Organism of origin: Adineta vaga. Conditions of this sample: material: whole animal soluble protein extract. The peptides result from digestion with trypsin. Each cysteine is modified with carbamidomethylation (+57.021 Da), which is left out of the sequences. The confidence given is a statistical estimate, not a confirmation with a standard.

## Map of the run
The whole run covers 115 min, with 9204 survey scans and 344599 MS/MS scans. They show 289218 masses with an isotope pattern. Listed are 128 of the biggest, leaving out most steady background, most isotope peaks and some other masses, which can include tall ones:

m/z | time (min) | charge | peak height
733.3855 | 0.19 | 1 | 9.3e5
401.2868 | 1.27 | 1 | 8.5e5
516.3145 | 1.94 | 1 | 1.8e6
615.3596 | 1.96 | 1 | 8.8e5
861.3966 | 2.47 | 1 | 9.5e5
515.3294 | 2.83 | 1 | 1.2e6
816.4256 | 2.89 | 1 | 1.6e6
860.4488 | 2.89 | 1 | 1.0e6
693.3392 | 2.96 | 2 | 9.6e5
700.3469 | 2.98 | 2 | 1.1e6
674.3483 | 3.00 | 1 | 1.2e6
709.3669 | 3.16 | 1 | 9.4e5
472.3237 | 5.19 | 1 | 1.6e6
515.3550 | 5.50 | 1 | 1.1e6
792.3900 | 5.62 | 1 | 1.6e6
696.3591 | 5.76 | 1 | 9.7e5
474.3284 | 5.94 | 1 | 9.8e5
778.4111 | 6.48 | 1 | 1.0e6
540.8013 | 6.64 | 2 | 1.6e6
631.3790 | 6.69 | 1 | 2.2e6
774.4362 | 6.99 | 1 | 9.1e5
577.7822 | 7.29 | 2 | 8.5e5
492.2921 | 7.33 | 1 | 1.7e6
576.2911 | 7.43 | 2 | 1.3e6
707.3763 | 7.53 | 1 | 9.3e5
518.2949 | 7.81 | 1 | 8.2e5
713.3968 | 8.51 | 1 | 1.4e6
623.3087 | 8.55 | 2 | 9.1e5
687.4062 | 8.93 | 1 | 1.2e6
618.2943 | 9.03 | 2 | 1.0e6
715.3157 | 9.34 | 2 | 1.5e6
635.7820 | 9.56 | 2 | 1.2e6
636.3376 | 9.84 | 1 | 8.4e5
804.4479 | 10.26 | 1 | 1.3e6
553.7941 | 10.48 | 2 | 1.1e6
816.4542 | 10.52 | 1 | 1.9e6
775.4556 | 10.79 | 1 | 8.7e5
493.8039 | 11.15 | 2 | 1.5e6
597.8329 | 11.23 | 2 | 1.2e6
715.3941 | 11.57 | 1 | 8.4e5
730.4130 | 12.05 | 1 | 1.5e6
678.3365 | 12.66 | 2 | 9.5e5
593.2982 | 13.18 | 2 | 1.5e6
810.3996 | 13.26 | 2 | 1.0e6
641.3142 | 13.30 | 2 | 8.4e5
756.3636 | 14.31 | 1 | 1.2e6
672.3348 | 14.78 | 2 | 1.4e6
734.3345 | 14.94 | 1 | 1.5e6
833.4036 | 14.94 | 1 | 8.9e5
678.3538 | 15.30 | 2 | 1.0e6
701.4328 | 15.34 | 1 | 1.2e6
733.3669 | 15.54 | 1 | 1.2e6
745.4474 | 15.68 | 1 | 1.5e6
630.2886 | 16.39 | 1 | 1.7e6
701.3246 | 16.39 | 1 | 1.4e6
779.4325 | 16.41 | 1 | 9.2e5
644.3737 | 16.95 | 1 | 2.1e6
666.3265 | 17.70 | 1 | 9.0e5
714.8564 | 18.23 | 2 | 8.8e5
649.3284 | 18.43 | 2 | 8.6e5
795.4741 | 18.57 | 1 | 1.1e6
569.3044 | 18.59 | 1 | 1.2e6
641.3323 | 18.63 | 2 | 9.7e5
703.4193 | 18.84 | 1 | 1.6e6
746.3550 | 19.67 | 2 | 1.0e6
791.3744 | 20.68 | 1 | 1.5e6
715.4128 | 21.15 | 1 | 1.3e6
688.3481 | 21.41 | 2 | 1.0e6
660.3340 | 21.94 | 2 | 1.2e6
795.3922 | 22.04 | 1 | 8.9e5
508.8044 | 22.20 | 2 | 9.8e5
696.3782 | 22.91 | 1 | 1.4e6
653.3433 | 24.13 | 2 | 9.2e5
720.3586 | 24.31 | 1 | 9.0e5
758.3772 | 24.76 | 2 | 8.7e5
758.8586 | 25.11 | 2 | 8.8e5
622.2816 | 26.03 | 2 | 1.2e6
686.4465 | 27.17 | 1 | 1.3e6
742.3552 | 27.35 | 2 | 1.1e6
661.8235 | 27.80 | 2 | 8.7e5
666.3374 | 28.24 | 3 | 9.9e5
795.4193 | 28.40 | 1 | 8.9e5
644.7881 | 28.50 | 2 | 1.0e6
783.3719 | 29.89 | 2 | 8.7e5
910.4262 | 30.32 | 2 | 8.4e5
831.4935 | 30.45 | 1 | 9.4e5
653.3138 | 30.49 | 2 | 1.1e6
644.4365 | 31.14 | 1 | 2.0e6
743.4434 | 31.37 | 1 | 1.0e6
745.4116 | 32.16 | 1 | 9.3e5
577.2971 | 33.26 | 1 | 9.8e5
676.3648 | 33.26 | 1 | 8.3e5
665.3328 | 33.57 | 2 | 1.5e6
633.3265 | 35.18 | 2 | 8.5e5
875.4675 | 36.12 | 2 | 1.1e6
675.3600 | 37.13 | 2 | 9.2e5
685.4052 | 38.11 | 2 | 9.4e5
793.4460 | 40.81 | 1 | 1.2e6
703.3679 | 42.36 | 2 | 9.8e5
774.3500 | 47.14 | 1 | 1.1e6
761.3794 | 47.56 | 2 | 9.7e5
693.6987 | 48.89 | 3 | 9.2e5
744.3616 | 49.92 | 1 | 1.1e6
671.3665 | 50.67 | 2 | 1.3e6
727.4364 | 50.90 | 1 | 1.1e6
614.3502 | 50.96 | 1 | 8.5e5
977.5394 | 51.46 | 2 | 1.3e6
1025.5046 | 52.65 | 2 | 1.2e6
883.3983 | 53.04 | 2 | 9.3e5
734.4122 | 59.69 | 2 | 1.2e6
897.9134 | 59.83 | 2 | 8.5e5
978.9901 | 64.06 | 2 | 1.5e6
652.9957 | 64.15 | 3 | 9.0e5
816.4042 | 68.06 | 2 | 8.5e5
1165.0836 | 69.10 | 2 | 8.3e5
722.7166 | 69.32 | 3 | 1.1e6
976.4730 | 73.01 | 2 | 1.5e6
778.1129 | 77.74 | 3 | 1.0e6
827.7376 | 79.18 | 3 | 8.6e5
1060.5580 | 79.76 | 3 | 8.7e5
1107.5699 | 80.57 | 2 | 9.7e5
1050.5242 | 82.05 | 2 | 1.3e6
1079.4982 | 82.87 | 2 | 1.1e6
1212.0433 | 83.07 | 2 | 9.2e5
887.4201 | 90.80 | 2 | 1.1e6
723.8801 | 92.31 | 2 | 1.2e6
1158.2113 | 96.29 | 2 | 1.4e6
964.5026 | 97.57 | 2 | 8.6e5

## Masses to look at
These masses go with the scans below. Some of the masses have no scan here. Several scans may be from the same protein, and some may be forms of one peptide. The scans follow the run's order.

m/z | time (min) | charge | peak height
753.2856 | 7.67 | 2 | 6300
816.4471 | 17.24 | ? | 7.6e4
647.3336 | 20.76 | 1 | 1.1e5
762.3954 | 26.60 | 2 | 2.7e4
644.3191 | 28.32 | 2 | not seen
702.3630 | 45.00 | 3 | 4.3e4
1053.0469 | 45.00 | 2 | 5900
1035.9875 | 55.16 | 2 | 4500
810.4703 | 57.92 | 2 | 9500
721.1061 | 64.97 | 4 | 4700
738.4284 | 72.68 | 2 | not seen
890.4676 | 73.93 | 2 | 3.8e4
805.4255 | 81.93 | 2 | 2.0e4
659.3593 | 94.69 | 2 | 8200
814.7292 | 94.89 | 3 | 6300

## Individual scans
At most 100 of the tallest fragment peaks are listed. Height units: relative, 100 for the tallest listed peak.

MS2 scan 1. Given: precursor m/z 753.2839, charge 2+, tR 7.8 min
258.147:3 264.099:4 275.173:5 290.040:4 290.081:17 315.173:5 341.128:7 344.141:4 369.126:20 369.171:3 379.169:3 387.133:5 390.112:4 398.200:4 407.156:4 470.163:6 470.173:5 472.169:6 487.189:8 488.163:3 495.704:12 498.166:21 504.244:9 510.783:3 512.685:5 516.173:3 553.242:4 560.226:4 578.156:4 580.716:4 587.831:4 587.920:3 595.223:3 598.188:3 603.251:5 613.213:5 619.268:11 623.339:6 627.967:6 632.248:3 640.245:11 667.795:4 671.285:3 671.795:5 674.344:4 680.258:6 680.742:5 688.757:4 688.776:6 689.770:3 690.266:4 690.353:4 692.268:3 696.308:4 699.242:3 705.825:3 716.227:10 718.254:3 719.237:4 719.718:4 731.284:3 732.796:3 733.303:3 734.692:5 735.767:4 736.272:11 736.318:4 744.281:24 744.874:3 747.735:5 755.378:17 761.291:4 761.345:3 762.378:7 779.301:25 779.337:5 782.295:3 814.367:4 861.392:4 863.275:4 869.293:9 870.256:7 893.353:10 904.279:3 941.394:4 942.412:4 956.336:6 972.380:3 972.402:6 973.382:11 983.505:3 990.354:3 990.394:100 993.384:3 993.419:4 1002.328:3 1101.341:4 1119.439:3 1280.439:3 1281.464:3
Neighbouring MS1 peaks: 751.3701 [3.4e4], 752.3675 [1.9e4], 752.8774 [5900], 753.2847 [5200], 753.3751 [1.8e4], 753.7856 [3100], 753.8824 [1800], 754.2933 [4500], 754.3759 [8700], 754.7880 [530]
Fragment annotation: 990.394 [y8]; 779.301 [y6]; 744.281 [p-18(2+)]; 498.166 [b4-18]; 369.126 [b3-18]; 290.081 [int. CE]; 495.704 [y8(2+)]; 973.382 [y8-17]; 640.245 [y10(2+)]; 619.268 [y5]; 893.353 [y7]; 716.227 [int. PNCDND]; 504.244 [y4]; 869.293 [b7-18]; 487.189 [y8-17(2+)]; 680.258 [y11-17(2+)]; 387.133 [b3]; 275.173 [y2]; 560.226 [y9(2+)]; 688.757 [y11(2+)]; 761.291 [y6-18]; 1119.439 [y9]; 1002.328 [b8]; 595.223 [b5-18]; 516.173 [b4]; 972.380 [y8-18]; 258.147 [y2-17]
ID: EPCEPNCDNDQK [secure]

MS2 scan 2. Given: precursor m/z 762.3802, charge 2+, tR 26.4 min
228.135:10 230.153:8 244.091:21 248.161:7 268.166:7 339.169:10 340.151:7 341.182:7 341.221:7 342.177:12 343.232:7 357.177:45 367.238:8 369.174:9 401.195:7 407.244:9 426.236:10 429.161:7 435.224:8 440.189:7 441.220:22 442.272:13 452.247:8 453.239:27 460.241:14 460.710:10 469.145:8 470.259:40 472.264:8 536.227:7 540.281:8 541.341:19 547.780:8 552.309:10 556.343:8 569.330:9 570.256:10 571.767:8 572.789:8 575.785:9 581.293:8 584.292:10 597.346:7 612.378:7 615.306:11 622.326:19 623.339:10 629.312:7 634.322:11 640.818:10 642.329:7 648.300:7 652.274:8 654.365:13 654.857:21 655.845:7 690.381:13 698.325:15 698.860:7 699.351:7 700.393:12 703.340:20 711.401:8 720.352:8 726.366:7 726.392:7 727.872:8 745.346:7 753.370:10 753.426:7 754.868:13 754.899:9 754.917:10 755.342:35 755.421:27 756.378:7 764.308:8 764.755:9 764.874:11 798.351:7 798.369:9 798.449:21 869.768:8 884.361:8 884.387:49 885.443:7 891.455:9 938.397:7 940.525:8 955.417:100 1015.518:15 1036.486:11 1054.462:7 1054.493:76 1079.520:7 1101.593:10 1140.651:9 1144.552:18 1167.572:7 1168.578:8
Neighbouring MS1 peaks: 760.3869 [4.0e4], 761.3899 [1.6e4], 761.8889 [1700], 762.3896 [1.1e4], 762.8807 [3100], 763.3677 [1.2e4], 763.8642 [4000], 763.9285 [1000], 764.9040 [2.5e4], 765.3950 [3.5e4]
Fragment annotation: 955.417 [y8]; 1054.493 [y9]; 884.387 [y7]; 357.177 [b3]; 470.259 [b4]; 755.342 [y6]; 453.239 [b4-17]; 441.220 [y3]; 244.091 [b2]; 698.325 [y5]; 1036.486 [y9-18]; 339.169 [b3-18]; 753.370 [p-18(2+)]; 228.135 [int. NL]; 584.292 [y10(2+)]; 623.339 [b6-17]; 552.309 [b5-17]; 570.256 [y4]; 569.330 [b5]; 369.174 [y6-18(2+)]; 575.785 [y10-17(2+)]; 452.247 [b4-18]; 1168.578 [y10 isotope]; 938.397 [y8-17]; 341.221 [int. NLL]; 1167.572 [y10]; 340.151 [b3-17]
ID: ENLLVAEGQEHER [secure]

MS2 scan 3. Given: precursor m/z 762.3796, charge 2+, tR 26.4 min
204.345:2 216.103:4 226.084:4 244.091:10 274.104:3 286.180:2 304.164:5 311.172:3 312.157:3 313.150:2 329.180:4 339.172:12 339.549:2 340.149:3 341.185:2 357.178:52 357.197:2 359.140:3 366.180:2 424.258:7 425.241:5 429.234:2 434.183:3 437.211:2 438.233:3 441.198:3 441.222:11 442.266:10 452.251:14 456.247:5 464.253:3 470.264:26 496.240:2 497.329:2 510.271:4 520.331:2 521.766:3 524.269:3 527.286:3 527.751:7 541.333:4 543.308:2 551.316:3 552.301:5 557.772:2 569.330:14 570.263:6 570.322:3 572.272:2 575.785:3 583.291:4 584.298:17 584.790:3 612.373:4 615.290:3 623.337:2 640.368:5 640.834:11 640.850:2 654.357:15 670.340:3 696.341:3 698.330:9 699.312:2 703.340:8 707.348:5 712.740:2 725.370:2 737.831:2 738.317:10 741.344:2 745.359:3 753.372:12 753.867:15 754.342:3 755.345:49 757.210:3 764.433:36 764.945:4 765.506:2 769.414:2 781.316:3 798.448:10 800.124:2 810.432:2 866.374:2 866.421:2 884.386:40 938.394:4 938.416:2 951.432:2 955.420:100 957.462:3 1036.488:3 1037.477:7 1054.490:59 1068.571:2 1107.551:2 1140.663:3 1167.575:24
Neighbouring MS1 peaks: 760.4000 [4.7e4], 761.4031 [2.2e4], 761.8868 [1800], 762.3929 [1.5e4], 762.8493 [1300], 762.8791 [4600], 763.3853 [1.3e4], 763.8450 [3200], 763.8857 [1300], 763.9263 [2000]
The same precursor as scan 2 and at about the same time. Recurring here: scan 2's y4, y5, y6, y7, y8, y9, y10 and y10(2+).
Fragment annotation: 955.420 [y8]; 1054.490 [y9]; 357.178 [b3]; 755.345 [y6]; 884.386 [y7]; 470.264 [b4]; 1167.575 [y10]; 584.298 [y10(2+)]; 753.867 [p-17(2+)]; 452.251 [b4-18]; 569.330 [b5]; 339.172 [b3-18]; 753.372 [p-18(2+)]; 640.834 [y11(2+)]; 441.222 [y3]; 738.317 [y6-17]; 244.091 [b2]; 442.266 [a4]; 698.330 [y5]; 527.751 [y9(2+)]; 1037.477 [y9-17]; 570.263 [y4]; 304.164 [y2]; 640.368 [b6]; 552.301 [b5-17]; 541.333 [a5]; 329.180 [a3]; 226.084 [b2-18]; 938.394 [y8-17]; 612.373 [a6]; 551.316 [b5-18]; 434.183 [y7-17(2+)]; 340.149 [b3-17]; 575.785 [y10-17(2+)]; 1036.488 [y9-18]; 769.414 [b7]; 866.374 [y7-18]; 623.337 [b6-17]
ID: ENLLVAEGQEHER [secure]

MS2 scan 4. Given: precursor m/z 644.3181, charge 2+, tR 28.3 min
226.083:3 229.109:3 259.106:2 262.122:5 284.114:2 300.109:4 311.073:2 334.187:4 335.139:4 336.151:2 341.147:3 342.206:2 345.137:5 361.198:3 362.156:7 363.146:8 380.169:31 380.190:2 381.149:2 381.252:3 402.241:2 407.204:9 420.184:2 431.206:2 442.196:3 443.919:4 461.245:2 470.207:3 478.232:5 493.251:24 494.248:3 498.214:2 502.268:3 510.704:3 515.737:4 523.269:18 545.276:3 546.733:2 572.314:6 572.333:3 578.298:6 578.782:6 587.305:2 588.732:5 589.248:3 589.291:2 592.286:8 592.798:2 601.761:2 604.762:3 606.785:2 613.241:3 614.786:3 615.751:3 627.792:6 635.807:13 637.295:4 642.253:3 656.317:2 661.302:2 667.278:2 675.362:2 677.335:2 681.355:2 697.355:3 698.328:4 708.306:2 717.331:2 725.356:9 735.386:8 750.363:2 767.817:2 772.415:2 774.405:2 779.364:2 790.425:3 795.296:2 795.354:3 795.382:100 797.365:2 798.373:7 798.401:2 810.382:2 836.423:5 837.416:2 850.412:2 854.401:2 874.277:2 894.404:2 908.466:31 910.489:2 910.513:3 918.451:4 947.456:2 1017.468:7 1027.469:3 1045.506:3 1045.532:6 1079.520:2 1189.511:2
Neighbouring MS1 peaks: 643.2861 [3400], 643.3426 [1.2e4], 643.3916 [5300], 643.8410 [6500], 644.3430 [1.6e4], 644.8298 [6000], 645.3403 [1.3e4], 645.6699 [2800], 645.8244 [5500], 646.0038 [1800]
Fragment annotation: 795.382 [y6]; 380.169 [b3]; 908.466 [y7]; 493.251 [b4]; 523.269 [y8(2+)]; 635.807 [p-17(2+)]; 363.146 [b3-17]; 362.156 [b3-18]; 578.298 [y9-18(2+)]; 578.782 [y9-17(2+)]; 1045.532 [y8]; 698.328 [y5]; 790.425 [b7]; 226.083 [b2-17]; 587.305 [y9(2+)]; 772.415 [b7-18]; 677.335 [b6]; 498.214 [y3]
ID: NQHLPSLCYR [secure]

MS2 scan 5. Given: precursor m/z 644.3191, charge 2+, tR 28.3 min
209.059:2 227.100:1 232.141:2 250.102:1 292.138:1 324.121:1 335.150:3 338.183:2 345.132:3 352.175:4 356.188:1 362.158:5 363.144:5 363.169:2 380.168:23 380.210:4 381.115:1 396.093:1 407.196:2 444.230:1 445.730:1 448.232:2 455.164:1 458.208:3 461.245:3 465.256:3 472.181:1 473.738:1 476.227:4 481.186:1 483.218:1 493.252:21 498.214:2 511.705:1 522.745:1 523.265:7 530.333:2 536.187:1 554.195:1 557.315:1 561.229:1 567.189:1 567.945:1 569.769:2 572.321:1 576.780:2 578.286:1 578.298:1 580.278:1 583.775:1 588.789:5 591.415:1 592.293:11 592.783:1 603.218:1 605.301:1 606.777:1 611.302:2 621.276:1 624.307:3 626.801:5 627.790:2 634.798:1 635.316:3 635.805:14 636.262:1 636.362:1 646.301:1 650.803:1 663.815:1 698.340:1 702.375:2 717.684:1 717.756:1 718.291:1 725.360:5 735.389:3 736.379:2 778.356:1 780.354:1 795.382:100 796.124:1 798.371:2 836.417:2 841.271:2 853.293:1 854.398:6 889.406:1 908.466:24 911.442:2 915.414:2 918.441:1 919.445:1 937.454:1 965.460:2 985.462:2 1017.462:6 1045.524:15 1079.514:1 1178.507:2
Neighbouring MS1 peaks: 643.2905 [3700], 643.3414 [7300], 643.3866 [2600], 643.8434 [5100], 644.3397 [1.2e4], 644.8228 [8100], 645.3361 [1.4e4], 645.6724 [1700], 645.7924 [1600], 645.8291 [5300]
The same precursor as scan 4 and at about the same time. Recurring here: that scan's b3, b4, y3, y6, y7, y8 and y8(2+).
Fragment annotation: 795.382 [y6]; 908.466 [y7]; 380.168 [b3]; 493.252 [b4]; 1045.524 [y8]; 635.805 [p-17(2+)]; 523.265 [y8(2+)]; 362.158 [b3-18]; 363.144 [b3-17]; 476.227 [b4-17]; 352.175 [a3]; 465.256 [a4]; 458.208 [int. PSLC]; 635.316 [p-18(2+)]; 611.302 [y4]; 498.214 [y3]; 338.183 [y2]; 481.186 [y3-17]; 445.730 [y7-18(2+)]; 578.286 [y9-18(2+)]; 778.356 [y6-17]
ID: NQHLPSLCYR [secure]

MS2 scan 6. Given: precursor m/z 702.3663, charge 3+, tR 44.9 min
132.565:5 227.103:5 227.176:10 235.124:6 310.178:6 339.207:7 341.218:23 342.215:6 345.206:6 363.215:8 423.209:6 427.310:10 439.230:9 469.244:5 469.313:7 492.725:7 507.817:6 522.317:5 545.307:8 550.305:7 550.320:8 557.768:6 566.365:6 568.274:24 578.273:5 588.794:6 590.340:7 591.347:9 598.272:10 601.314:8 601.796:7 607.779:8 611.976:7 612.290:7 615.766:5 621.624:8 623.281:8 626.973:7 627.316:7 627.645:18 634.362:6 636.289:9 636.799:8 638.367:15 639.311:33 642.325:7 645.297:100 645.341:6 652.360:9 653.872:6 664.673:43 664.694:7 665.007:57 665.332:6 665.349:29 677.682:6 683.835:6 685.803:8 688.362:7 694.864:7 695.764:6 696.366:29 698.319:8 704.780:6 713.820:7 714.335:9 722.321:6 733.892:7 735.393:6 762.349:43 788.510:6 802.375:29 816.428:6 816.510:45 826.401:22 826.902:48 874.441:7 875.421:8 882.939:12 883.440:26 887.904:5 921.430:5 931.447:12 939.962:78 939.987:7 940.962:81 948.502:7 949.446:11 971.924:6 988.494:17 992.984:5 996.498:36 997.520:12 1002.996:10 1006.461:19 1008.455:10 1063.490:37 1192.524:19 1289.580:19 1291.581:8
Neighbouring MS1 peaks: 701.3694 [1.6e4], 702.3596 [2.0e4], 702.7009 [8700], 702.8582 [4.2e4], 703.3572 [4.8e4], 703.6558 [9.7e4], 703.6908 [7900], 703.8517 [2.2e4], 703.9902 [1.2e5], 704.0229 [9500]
Fragment annotation: 645.297 [y11(2+)]; 939.962 [y16(2+)]; 665.007 [y17(3+) isotope]; 816.510 [b7]; 762.349 [y13(2+)]; 664.673 [y17(3+)]; 1063.490 [y9]; 996.498 [y17(2+)]; 639.311 [y5]; 696.366 [p-18(3+)]; 802.375 [y6]; 568.274 [y4]; 341.218 [b3]; 826.401 [y14(2+)]; 1192.524 [y10]; 1006.461 [y8]; 1289.580 [y11]; 882.939 [y15(2+)]; 949.446 [y7]; 227.176 [b2]; 636.289 [y11-18(2+)]; 439.230 [y3]; 652.360 [b12(2+)]; 550.320 [b10(2+)]; 363.215 [int. KPH]; 713.820 [y12(2+)]; 469.313 [int. LNLK]; 626.973 [y16(3+)]; 733.892 [b13(2+)]; 788.510 [a7]; 227.103 [int. PE]
ID: LLNLKPHPEGGFYAETYR [secure]

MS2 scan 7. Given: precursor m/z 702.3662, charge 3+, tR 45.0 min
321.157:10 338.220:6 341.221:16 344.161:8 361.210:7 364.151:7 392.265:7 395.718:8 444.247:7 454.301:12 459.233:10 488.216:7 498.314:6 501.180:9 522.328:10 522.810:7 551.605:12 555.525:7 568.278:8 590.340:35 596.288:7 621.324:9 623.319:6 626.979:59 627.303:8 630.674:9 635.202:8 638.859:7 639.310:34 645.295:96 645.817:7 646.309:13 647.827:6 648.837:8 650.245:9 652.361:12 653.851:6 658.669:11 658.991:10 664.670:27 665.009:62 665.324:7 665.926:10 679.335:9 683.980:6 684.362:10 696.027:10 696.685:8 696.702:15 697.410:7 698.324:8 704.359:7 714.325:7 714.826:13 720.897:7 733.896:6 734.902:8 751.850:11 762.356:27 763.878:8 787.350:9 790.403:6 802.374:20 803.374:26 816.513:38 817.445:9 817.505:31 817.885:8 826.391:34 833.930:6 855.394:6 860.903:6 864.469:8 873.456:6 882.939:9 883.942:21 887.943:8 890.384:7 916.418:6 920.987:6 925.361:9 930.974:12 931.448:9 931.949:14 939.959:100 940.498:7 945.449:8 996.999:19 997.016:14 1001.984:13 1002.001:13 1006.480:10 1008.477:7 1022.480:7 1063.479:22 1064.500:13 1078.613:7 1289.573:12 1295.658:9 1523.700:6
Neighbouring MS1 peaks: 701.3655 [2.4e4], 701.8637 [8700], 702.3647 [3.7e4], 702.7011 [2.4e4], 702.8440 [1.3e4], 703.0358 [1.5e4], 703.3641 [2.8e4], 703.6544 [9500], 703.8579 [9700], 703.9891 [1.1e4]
The same precursor as scan 6 and at about the same time. Recurring here: scan 6's y11, y11(2+), y13(2+), y14(2+), y15(2+), y16(2+), y16(3+) and y17(3+).
Fragment annotation: 939.959 [y16(2+)]; 645.295 [y11(2+)]; 665.009 [y17(3+) isotope]; 626.979 [y16(3+)]; 816.513 [b7]; 639.310 [y5]; 826.391 [y14(2+)]; 664.670 [y17(3+)]; 762.356 [y13(2+)]; 1063.479 [y9]; 802.374 [y6]; 341.221 [b3]; 652.361 [b12(2+)]; 1289.573 [y11]; 454.301 [b4]; 321.157 [y2-17]; 1006.480 [y8]; 882.939 [y15(2+)]; 931.448 [y7-18]; 568.278 [y4]; 696.685 [p-17(3+)]; 817.885 [y14-17(2+)]; 488.216 [int. PEGGF]; 364.151 [int. YAE]; 1523.700 [y13]; 833.930 [b15(2+)]; 733.896 [b13(2+)]
ID: LLNLKPHPEGGFYAETYR [secure]

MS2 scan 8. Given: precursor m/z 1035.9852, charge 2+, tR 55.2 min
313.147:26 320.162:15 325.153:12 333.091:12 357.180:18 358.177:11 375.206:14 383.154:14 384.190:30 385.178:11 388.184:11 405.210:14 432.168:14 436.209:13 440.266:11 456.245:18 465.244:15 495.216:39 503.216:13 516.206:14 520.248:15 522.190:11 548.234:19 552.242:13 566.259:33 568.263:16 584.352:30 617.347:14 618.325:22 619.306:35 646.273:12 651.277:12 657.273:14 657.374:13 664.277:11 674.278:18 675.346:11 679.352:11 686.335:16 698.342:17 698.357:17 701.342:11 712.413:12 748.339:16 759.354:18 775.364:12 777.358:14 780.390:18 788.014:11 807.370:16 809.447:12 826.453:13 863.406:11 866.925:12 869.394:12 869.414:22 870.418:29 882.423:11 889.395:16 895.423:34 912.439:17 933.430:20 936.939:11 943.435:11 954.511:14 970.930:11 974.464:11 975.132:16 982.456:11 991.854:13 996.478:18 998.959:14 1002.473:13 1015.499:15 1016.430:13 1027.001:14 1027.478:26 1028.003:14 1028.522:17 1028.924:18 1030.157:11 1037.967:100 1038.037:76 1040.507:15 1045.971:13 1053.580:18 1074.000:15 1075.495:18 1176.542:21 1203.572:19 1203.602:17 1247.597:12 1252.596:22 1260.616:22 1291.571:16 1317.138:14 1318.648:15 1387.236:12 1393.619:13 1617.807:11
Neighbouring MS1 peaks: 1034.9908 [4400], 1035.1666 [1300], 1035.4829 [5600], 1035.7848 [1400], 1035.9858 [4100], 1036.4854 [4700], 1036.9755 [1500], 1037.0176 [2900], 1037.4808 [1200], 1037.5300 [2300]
Fragment annotation: 495.216 [b4]; 895.423 [b8]; 566.259 [b5]; 1027.478 [p-17(2+)]; 1176.542 [y12]; 933.430 [y10]; 780.390 [b7]; 1291.571 [y13]; 617.347 [y7]; 679.352 [b6]
ID: HVEEALTDGWSNDGISGGAR [probable]

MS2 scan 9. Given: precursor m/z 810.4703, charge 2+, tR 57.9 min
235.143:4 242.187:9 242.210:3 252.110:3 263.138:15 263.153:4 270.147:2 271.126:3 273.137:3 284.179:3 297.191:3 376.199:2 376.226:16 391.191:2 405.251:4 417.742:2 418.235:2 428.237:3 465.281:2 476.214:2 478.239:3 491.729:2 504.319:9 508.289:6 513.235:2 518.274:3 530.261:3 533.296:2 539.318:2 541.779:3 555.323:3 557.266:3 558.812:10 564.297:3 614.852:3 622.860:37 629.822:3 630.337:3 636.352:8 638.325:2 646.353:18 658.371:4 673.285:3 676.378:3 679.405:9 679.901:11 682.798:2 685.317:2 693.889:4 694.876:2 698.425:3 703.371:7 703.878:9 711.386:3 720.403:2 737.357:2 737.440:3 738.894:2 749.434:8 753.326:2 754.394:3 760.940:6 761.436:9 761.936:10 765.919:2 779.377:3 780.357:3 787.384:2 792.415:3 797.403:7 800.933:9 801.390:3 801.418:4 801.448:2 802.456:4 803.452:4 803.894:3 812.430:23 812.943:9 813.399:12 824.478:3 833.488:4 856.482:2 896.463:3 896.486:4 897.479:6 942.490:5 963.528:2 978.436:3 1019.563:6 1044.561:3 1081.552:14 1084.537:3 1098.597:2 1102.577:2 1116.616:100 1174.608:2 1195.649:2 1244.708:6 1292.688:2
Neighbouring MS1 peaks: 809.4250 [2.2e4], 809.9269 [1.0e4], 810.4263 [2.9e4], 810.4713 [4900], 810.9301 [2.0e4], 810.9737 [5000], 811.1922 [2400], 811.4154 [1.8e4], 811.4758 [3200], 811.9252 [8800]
Fragment annotation: 1116.616 [y10]; 622.860 [y11(2+)]; 376.226 [b3]; 263.138 [b2]; 679.901 [b12(2+)]; 558.812 [y10(2+)]; 761.936 [y13(2+) 2nd isotope]; 242.187 [int. LK]; 761.436 [y13(2+) isotope]; 679.405 [y12(2+)]; 504.319 [b4]; 749.434 [y6]; 636.352 [y5]; 508.289 [y4]; 1244.708 [y11]; 760.940 [y13(2+)]; 1019.563 [y9]; 405.251 [int. YLK]; 235.143 [a2]; 1098.597 [y10-18]; 801.448 [p-18(2+)]
ID: VYLKPGNVIQFVSR [probable]

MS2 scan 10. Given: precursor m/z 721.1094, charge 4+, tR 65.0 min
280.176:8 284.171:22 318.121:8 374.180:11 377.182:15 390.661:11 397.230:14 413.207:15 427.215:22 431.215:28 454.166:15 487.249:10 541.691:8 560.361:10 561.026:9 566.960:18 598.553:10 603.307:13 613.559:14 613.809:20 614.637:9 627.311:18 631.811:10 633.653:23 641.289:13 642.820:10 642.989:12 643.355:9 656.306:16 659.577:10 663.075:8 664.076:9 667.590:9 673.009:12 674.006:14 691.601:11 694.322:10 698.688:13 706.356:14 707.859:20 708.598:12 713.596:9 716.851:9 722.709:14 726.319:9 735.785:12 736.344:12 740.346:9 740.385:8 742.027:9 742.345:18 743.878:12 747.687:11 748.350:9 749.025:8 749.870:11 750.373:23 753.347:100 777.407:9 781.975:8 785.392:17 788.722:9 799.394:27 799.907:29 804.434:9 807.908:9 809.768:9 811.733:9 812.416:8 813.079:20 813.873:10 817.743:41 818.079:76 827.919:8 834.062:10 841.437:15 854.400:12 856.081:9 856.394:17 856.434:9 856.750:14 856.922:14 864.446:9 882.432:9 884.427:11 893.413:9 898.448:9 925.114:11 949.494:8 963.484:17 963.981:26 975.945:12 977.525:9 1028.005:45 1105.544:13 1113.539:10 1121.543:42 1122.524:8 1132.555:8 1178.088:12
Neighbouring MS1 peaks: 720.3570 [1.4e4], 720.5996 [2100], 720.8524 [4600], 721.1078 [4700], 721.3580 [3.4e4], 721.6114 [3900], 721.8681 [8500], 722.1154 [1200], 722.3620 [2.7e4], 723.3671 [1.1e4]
Fragment annotation: 753.347 [y7]; 818.079 [y22(3+) isotope]; 1028.005 [y19(2+)]; 817.743 [y22(3+)]; 431.215 [b4]; 799.394 [y15(2+)]; 963.981 [y18(2+) isotope]; 284.171 [y2]; 785.392 [y21(3+)]; 963.484 [y18(2+)]; 656.306 [y6]; 413.207 [y3]; 377.182 [y7(2+)]; 856.922 [y16(2+)]; 854.400 [y8]; 747.687 [y20(3+)]; 749.870 [y14(2+)]; 716.851 [p-17(4+)]; 856.081 [y23(3+)]
ID: LTTDPLWENVDVHLSGHLTPGEGEHK [secure]

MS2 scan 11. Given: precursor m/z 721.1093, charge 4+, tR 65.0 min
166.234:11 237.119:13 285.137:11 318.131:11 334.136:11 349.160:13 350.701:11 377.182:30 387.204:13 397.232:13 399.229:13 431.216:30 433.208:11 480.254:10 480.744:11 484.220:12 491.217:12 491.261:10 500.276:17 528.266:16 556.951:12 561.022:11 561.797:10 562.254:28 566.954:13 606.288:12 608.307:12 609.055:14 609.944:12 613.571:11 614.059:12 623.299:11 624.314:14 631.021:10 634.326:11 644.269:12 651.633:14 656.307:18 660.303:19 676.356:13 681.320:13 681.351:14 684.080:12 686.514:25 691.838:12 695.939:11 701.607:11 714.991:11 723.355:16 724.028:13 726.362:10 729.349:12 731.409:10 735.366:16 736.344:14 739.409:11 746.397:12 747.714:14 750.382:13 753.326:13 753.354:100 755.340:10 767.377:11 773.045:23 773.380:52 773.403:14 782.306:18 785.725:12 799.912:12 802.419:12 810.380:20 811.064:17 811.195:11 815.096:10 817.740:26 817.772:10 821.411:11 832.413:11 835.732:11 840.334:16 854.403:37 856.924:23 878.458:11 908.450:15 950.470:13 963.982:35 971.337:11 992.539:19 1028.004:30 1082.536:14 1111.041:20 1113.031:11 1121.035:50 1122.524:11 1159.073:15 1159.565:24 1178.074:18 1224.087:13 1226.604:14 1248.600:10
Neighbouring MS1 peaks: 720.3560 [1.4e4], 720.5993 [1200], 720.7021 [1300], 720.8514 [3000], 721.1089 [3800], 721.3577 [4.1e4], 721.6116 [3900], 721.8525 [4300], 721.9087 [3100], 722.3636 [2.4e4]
The same precursor as scan 10 and at about the same time. Shared peaks include scan 10's b4, y6, y7, y7(2+), y8, y16(2+), y19(2+) and y22(3+).
Fragment annotation: 753.354 [y7]; 1121.035 [y20(2+)]; 854.403 [y8]; 431.216 [b4]; 1028.004 [y19(2+)]; 377.182 [y7(2+)]; 817.740 [y22(3+)]; 856.924 [y16(2+)]; 656.307 [y6]; 500.276 [a5]; 528.266 [b5]; 681.351 [y13(2+)]; 1226.604 [b23-17(2+)]; 950.470 [y9-17]; 318.131 [int. TTD]; 1248.600 [y12]
ID: LTTDPLWENVDVHLSGHLTPGEGEHK [probable]

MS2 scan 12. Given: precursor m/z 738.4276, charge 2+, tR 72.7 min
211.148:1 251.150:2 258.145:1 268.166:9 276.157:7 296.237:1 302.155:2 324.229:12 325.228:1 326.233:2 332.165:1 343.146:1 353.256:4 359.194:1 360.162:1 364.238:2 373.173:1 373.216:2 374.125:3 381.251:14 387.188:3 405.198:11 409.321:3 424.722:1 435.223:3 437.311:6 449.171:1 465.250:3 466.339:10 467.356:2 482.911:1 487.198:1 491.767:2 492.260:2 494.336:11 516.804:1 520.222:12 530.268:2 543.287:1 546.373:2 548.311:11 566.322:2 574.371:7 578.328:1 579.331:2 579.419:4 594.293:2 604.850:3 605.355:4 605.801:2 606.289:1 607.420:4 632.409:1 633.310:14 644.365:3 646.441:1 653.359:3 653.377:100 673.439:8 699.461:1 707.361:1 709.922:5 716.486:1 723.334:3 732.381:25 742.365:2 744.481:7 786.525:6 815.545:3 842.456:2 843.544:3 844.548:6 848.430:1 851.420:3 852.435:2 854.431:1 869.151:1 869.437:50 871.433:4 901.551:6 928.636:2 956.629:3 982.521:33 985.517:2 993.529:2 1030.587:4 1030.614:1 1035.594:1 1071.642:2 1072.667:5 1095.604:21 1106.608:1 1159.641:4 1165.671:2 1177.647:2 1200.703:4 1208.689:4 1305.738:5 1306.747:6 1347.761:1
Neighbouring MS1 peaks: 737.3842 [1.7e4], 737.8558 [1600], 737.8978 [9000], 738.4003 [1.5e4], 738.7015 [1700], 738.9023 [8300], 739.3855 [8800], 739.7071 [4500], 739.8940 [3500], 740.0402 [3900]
Fragment annotation: 653.377 [y11(2+)]; 869.437 [y7]; 982.521 [y8]; 732.381 [y6]; 1095.604 [y9]; 633.310 [y5]; 381.251 [b4]; 324.229 [int. LPL]; 520.222 [y4]; 548.311 [y9(2+)]; 405.198 [y3]; 494.336 [b5]; 466.339 [a5]; 268.166 [b3]; 673.439 [int. PLIIHV]; 744.481 [b7]; 276.157 [y2]; 574.371 [int. PLIIH]; 437.311 [int. LPLI]; 1306.747 [y11 isotope]; 1305.738 [y11]; 709.922 [y12(2+)]; 1208.689 [y10]; 353.256 [a4]; 607.420 [b6]; 1200.703 [b11]; 843.544 [b8]; 465.250 [int. HVLD]; 956.629 [b9]; 387.188 [y3-18]; 644.365 [y11-18(2+)]; 851.420 [y7-18]; 435.223 [y7(2+)]; 604.850 [y10(2+)]; 491.767 [y8(2+)]; 364.238 [int. IIH]; 1071.642 [b10]; 251.150 [int. IH]; 928.636 [a9]; 258.145 [y2-18]; 716.486 [a7]
ID: GLPLIIHVLDEEK [secure]

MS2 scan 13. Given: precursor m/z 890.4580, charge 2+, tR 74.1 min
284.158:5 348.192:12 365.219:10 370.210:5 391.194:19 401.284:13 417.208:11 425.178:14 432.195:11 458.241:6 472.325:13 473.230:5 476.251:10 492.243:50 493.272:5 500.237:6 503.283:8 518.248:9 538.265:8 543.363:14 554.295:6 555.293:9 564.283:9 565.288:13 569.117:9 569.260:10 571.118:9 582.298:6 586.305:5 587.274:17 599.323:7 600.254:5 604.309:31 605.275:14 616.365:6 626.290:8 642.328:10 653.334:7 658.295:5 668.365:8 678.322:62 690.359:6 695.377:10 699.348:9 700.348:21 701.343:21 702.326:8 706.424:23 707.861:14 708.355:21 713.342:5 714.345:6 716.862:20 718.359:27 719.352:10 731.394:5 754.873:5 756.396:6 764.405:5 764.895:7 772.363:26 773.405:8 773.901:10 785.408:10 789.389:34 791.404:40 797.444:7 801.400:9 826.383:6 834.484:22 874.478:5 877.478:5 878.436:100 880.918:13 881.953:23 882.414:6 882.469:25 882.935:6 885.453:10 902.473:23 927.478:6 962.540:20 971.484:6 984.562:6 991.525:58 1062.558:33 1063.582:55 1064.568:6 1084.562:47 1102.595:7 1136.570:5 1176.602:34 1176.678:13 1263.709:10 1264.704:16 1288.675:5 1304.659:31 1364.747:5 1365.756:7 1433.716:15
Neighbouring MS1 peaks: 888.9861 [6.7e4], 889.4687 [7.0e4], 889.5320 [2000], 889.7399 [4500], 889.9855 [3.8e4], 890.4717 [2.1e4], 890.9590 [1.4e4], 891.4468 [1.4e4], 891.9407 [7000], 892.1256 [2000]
Fragment annotation: 878.436 [y7]; 678.322 [y5]; 991.525 [y8]; 492.243 [y4]; 791.404 [y6]; 1176.602 [y10]; 789.389 [b7]; 1062.558 [y9]; 604.309 [b5]; 1304.659 [y11]; 718.359 [b6]; 772.363 [b7-17]; 902.473 [b8]; 708.355 [y12-17(2+)]; 700.348 [b6-18]; 716.862 [y12(2+)]; 391.194 [y3]; 707.861 [y12-18(2+)]; 348.192 [b3]; 773.901 [y13(2+) isotope]; 476.251 [b4]; 885.453 [b8-17]; 773.405 [y13(2+)]; 764.895 [y13-17(2+)]; 1102.595 [b10]; 690.359 [a6]; 458.241 [b4-18]; 764.405 [y13-18(2+)]; 1288.675 [b11]; 370.210 [int. IQQ]; 874.478 [a8]
ID: SFIQQNAISLWTTDR [secure]

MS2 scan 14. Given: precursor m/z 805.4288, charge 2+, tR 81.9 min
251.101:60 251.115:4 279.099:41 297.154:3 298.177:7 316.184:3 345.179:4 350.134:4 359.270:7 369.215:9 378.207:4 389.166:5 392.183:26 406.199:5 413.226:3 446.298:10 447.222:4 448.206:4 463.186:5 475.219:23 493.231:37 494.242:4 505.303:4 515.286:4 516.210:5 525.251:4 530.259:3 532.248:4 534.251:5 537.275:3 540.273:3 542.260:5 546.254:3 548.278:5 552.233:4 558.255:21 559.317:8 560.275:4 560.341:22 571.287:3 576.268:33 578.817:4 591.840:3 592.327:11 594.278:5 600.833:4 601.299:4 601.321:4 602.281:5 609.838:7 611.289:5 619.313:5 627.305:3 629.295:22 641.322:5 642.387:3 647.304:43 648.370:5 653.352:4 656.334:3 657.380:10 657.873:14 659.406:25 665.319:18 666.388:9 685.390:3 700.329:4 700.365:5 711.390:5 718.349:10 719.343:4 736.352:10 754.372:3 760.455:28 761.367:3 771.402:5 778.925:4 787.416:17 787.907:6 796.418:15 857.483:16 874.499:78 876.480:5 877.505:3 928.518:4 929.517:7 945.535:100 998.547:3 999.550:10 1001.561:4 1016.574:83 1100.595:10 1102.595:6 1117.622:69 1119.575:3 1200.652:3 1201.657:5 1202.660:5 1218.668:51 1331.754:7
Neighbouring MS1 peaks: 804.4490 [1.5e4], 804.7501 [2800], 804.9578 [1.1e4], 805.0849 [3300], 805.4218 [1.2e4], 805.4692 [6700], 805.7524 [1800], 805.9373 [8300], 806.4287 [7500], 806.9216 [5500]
Fragment annotation: 945.535 [y9]; 1016.574 [y10]; 874.499 [y8]; 1117.622 [y11]; 251.101 [a2]; 1218.668 [y12]; 647.304 [b6-18]; 279.099 [b2]; 493.231 [b4]; 576.268 [b5-18]; 760.455 [y7]; 392.183 [b3]; 659.406 [y6]; 475.219 [b4-18]; 560.341 [y5]; 665.319 [b6]; 857.483 [y8-17]; 796.418 [p-18(2+)]; 657.873 [y13-17(2+)]; 657.380 [y13-18(2+)]; 446.298 [y4]; 736.352 [b7]; 718.349 [b7-18]; 999.550 [y10-17]; 1100.595 [y11-17]; 666.388 [y13(2+)]; 559.317 [y11(2+)]; 359.270 [y3]; 609.838 [y12(2+)]; 1331.754 [y13]; 1202.660 [y12-17 isotope]; 594.278 [b5]; 1201.657 [y12-17]; 601.321 [y12-17(2+)]; 345.179 [int. TTAA]; 600.833 [y12-18(2+)]; 928.518 [y9-17]; 642.387 [y6-17]; 1200.652 [y12-18]
ID: DYLTTAANTVNSLVK [secure]

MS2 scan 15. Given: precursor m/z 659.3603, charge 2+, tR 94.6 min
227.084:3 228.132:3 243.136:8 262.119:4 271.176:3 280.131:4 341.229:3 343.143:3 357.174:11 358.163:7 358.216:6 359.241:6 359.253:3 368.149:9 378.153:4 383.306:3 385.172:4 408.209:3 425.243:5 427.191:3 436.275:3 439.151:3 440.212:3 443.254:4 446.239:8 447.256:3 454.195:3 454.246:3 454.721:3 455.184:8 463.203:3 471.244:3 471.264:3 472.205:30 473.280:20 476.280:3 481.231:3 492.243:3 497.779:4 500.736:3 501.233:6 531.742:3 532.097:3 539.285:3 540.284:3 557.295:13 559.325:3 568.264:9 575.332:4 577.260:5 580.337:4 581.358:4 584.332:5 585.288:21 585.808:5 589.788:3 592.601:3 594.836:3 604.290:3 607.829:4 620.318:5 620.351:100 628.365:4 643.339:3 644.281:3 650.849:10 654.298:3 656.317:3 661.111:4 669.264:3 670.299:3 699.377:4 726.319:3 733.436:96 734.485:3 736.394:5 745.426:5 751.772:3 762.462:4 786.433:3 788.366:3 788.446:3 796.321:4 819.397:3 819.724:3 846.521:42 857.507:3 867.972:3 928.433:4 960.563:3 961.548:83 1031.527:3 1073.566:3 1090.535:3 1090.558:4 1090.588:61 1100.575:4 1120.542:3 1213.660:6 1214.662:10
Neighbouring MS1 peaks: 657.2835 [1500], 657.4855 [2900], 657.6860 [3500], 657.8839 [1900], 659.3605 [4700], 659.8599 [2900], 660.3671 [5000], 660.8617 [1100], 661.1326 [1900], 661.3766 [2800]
Fragment annotation: 620.351 [y5]; 733.436 [y6]; 961.548 [y8]; 1090.588 [y9]; 846.521 [y7]; 472.205 [b4]; 585.288 [b5]; 473.280 [y4]; 557.295 [a5]; 357.174 [b3]; 650.849 [p-17(2+)]; 568.264 [b5-17]; 243.136 [int. LE]; 446.239 [int. IFNA]; 358.163 [int. LEN[+0.9840]]; 359.241 [y3]; 262.119 [int. FN]; 471.244 [int. LEN[+0.9840]I]; 454.195 [b4-18]; 228.132 [b2]; 341.229 [y3-18]; 1073.566 [y9-17]; 271.176 [y2-17]
ID: NLEN[+0.9840]IIFNALR [secure]

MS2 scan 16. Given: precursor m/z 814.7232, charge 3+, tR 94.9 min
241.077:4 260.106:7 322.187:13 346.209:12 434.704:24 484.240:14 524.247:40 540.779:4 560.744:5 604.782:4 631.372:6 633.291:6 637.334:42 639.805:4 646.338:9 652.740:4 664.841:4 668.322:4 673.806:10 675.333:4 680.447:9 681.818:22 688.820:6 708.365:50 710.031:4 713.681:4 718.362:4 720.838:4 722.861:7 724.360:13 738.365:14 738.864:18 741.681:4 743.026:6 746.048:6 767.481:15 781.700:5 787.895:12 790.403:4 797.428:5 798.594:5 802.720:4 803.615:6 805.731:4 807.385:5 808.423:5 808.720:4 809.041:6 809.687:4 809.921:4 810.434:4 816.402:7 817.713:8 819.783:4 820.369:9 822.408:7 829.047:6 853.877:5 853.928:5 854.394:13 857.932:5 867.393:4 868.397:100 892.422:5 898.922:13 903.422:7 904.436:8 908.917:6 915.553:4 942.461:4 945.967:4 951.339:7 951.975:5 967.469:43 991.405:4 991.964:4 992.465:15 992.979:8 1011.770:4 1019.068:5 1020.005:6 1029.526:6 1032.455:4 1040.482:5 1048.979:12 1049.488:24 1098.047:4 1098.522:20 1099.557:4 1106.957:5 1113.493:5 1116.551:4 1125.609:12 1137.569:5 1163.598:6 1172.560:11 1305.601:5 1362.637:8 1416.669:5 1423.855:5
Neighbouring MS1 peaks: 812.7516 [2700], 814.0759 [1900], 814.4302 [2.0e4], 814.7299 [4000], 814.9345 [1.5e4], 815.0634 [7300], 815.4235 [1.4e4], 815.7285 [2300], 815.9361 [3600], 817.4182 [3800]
Fragment annotation: no ion series assigned
ID: unknown

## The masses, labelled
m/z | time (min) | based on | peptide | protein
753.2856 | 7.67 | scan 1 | EPCEPNCDNDQK | Mannan endo-1,6-alpha-mannosidase (A0A813YDR1)
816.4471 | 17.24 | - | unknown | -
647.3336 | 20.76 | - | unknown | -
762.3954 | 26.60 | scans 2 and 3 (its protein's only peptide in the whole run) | ENLLVAEGQEHER | Cytochrome P450 (A0A814U336) (rests on one peptide)
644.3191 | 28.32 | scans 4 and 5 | NQHLPSLCYR | 5'-3' exoribonuclease 1 (A0A813UJZ7)
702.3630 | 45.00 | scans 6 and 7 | LLNLKPHPEGGFYAETYR | DUF985 domain-containing protein (A0A818G7P3)
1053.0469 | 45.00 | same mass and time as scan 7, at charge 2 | LLNLKPHPEGGFYAETYR | DUF985 domain-containing protein (A0A818G7P3)
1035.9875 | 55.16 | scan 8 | HVEEALTDGWSNDGISGGAR | Nonsense-mediated mRNA decay factor SMG8 (A0A813V3H2)
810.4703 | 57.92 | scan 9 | VYLKPGNVIQFVSR | Uncharacterized protein (A0A816DB62)
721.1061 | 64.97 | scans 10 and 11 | LTTDPLWENVDVHLSGHLTPGEGEHK | 5'-3' exoribonuclease 1 (A0A813UJZ7)
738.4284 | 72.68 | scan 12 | GLPLIIHVLDEEK | DUF985 domain-containing protein (A0A818G7P3)
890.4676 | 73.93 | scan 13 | SFIQQNAISLWTTDR | Mannan endo-1,6-alpha-mannosidase (A0A813YDR1)
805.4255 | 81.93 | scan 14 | DYLTTAANTVNSLVK | Uncharacterized protein (A0A816DB62)
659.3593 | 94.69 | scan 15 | NLEN[+0.9840]IIFNALR | Nonsense-mediated mRNA decay factor SMG8 (A0A813V3H2)
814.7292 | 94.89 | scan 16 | unknown | -

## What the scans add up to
- Scans 1 and 13: 2 peptides of Mannan endo-1,6-alpha-mannosidase (XAT740_LOCUS7096, A0A813YDR1, Adineta ricciae). These scans cover residues 338-349 and 377-391 of its 538 residues.
- Scans 4, 5, 10 and 11: 2 peptides of 5'-3' exoribonuclease 1 (XAT740_LOCUS4096, A0A813UJZ7, Adineta ricciae). These scans cover residues 151-176 and 635-644 of its 1578 residues.
- Scans 6, 7 and 12: 2 peptides of DUF985 domain-containing protein (JYZ213_LOCUS33290, A0A818G7P3, Adineta steineri). These scans cover residues 16-33 and 82-94 of its 182 residues.
- Scans 8 and 15: 2 peptides of Nonsense-mediated mRNA decay factor SMG8 (EDS130_LOCUS6747, A0A813V3H2, Adineta ricciae). These scans cover residues 210-220 and 303-322 of its 920 residues.
- Scans 9 and 14: 2 peptides of Uncharacterized protein (EDS130_LOCUS15535, A0A816DB62, Adineta ricciae). These scans cover residues 27-41 and 47-60 of its 243 residues.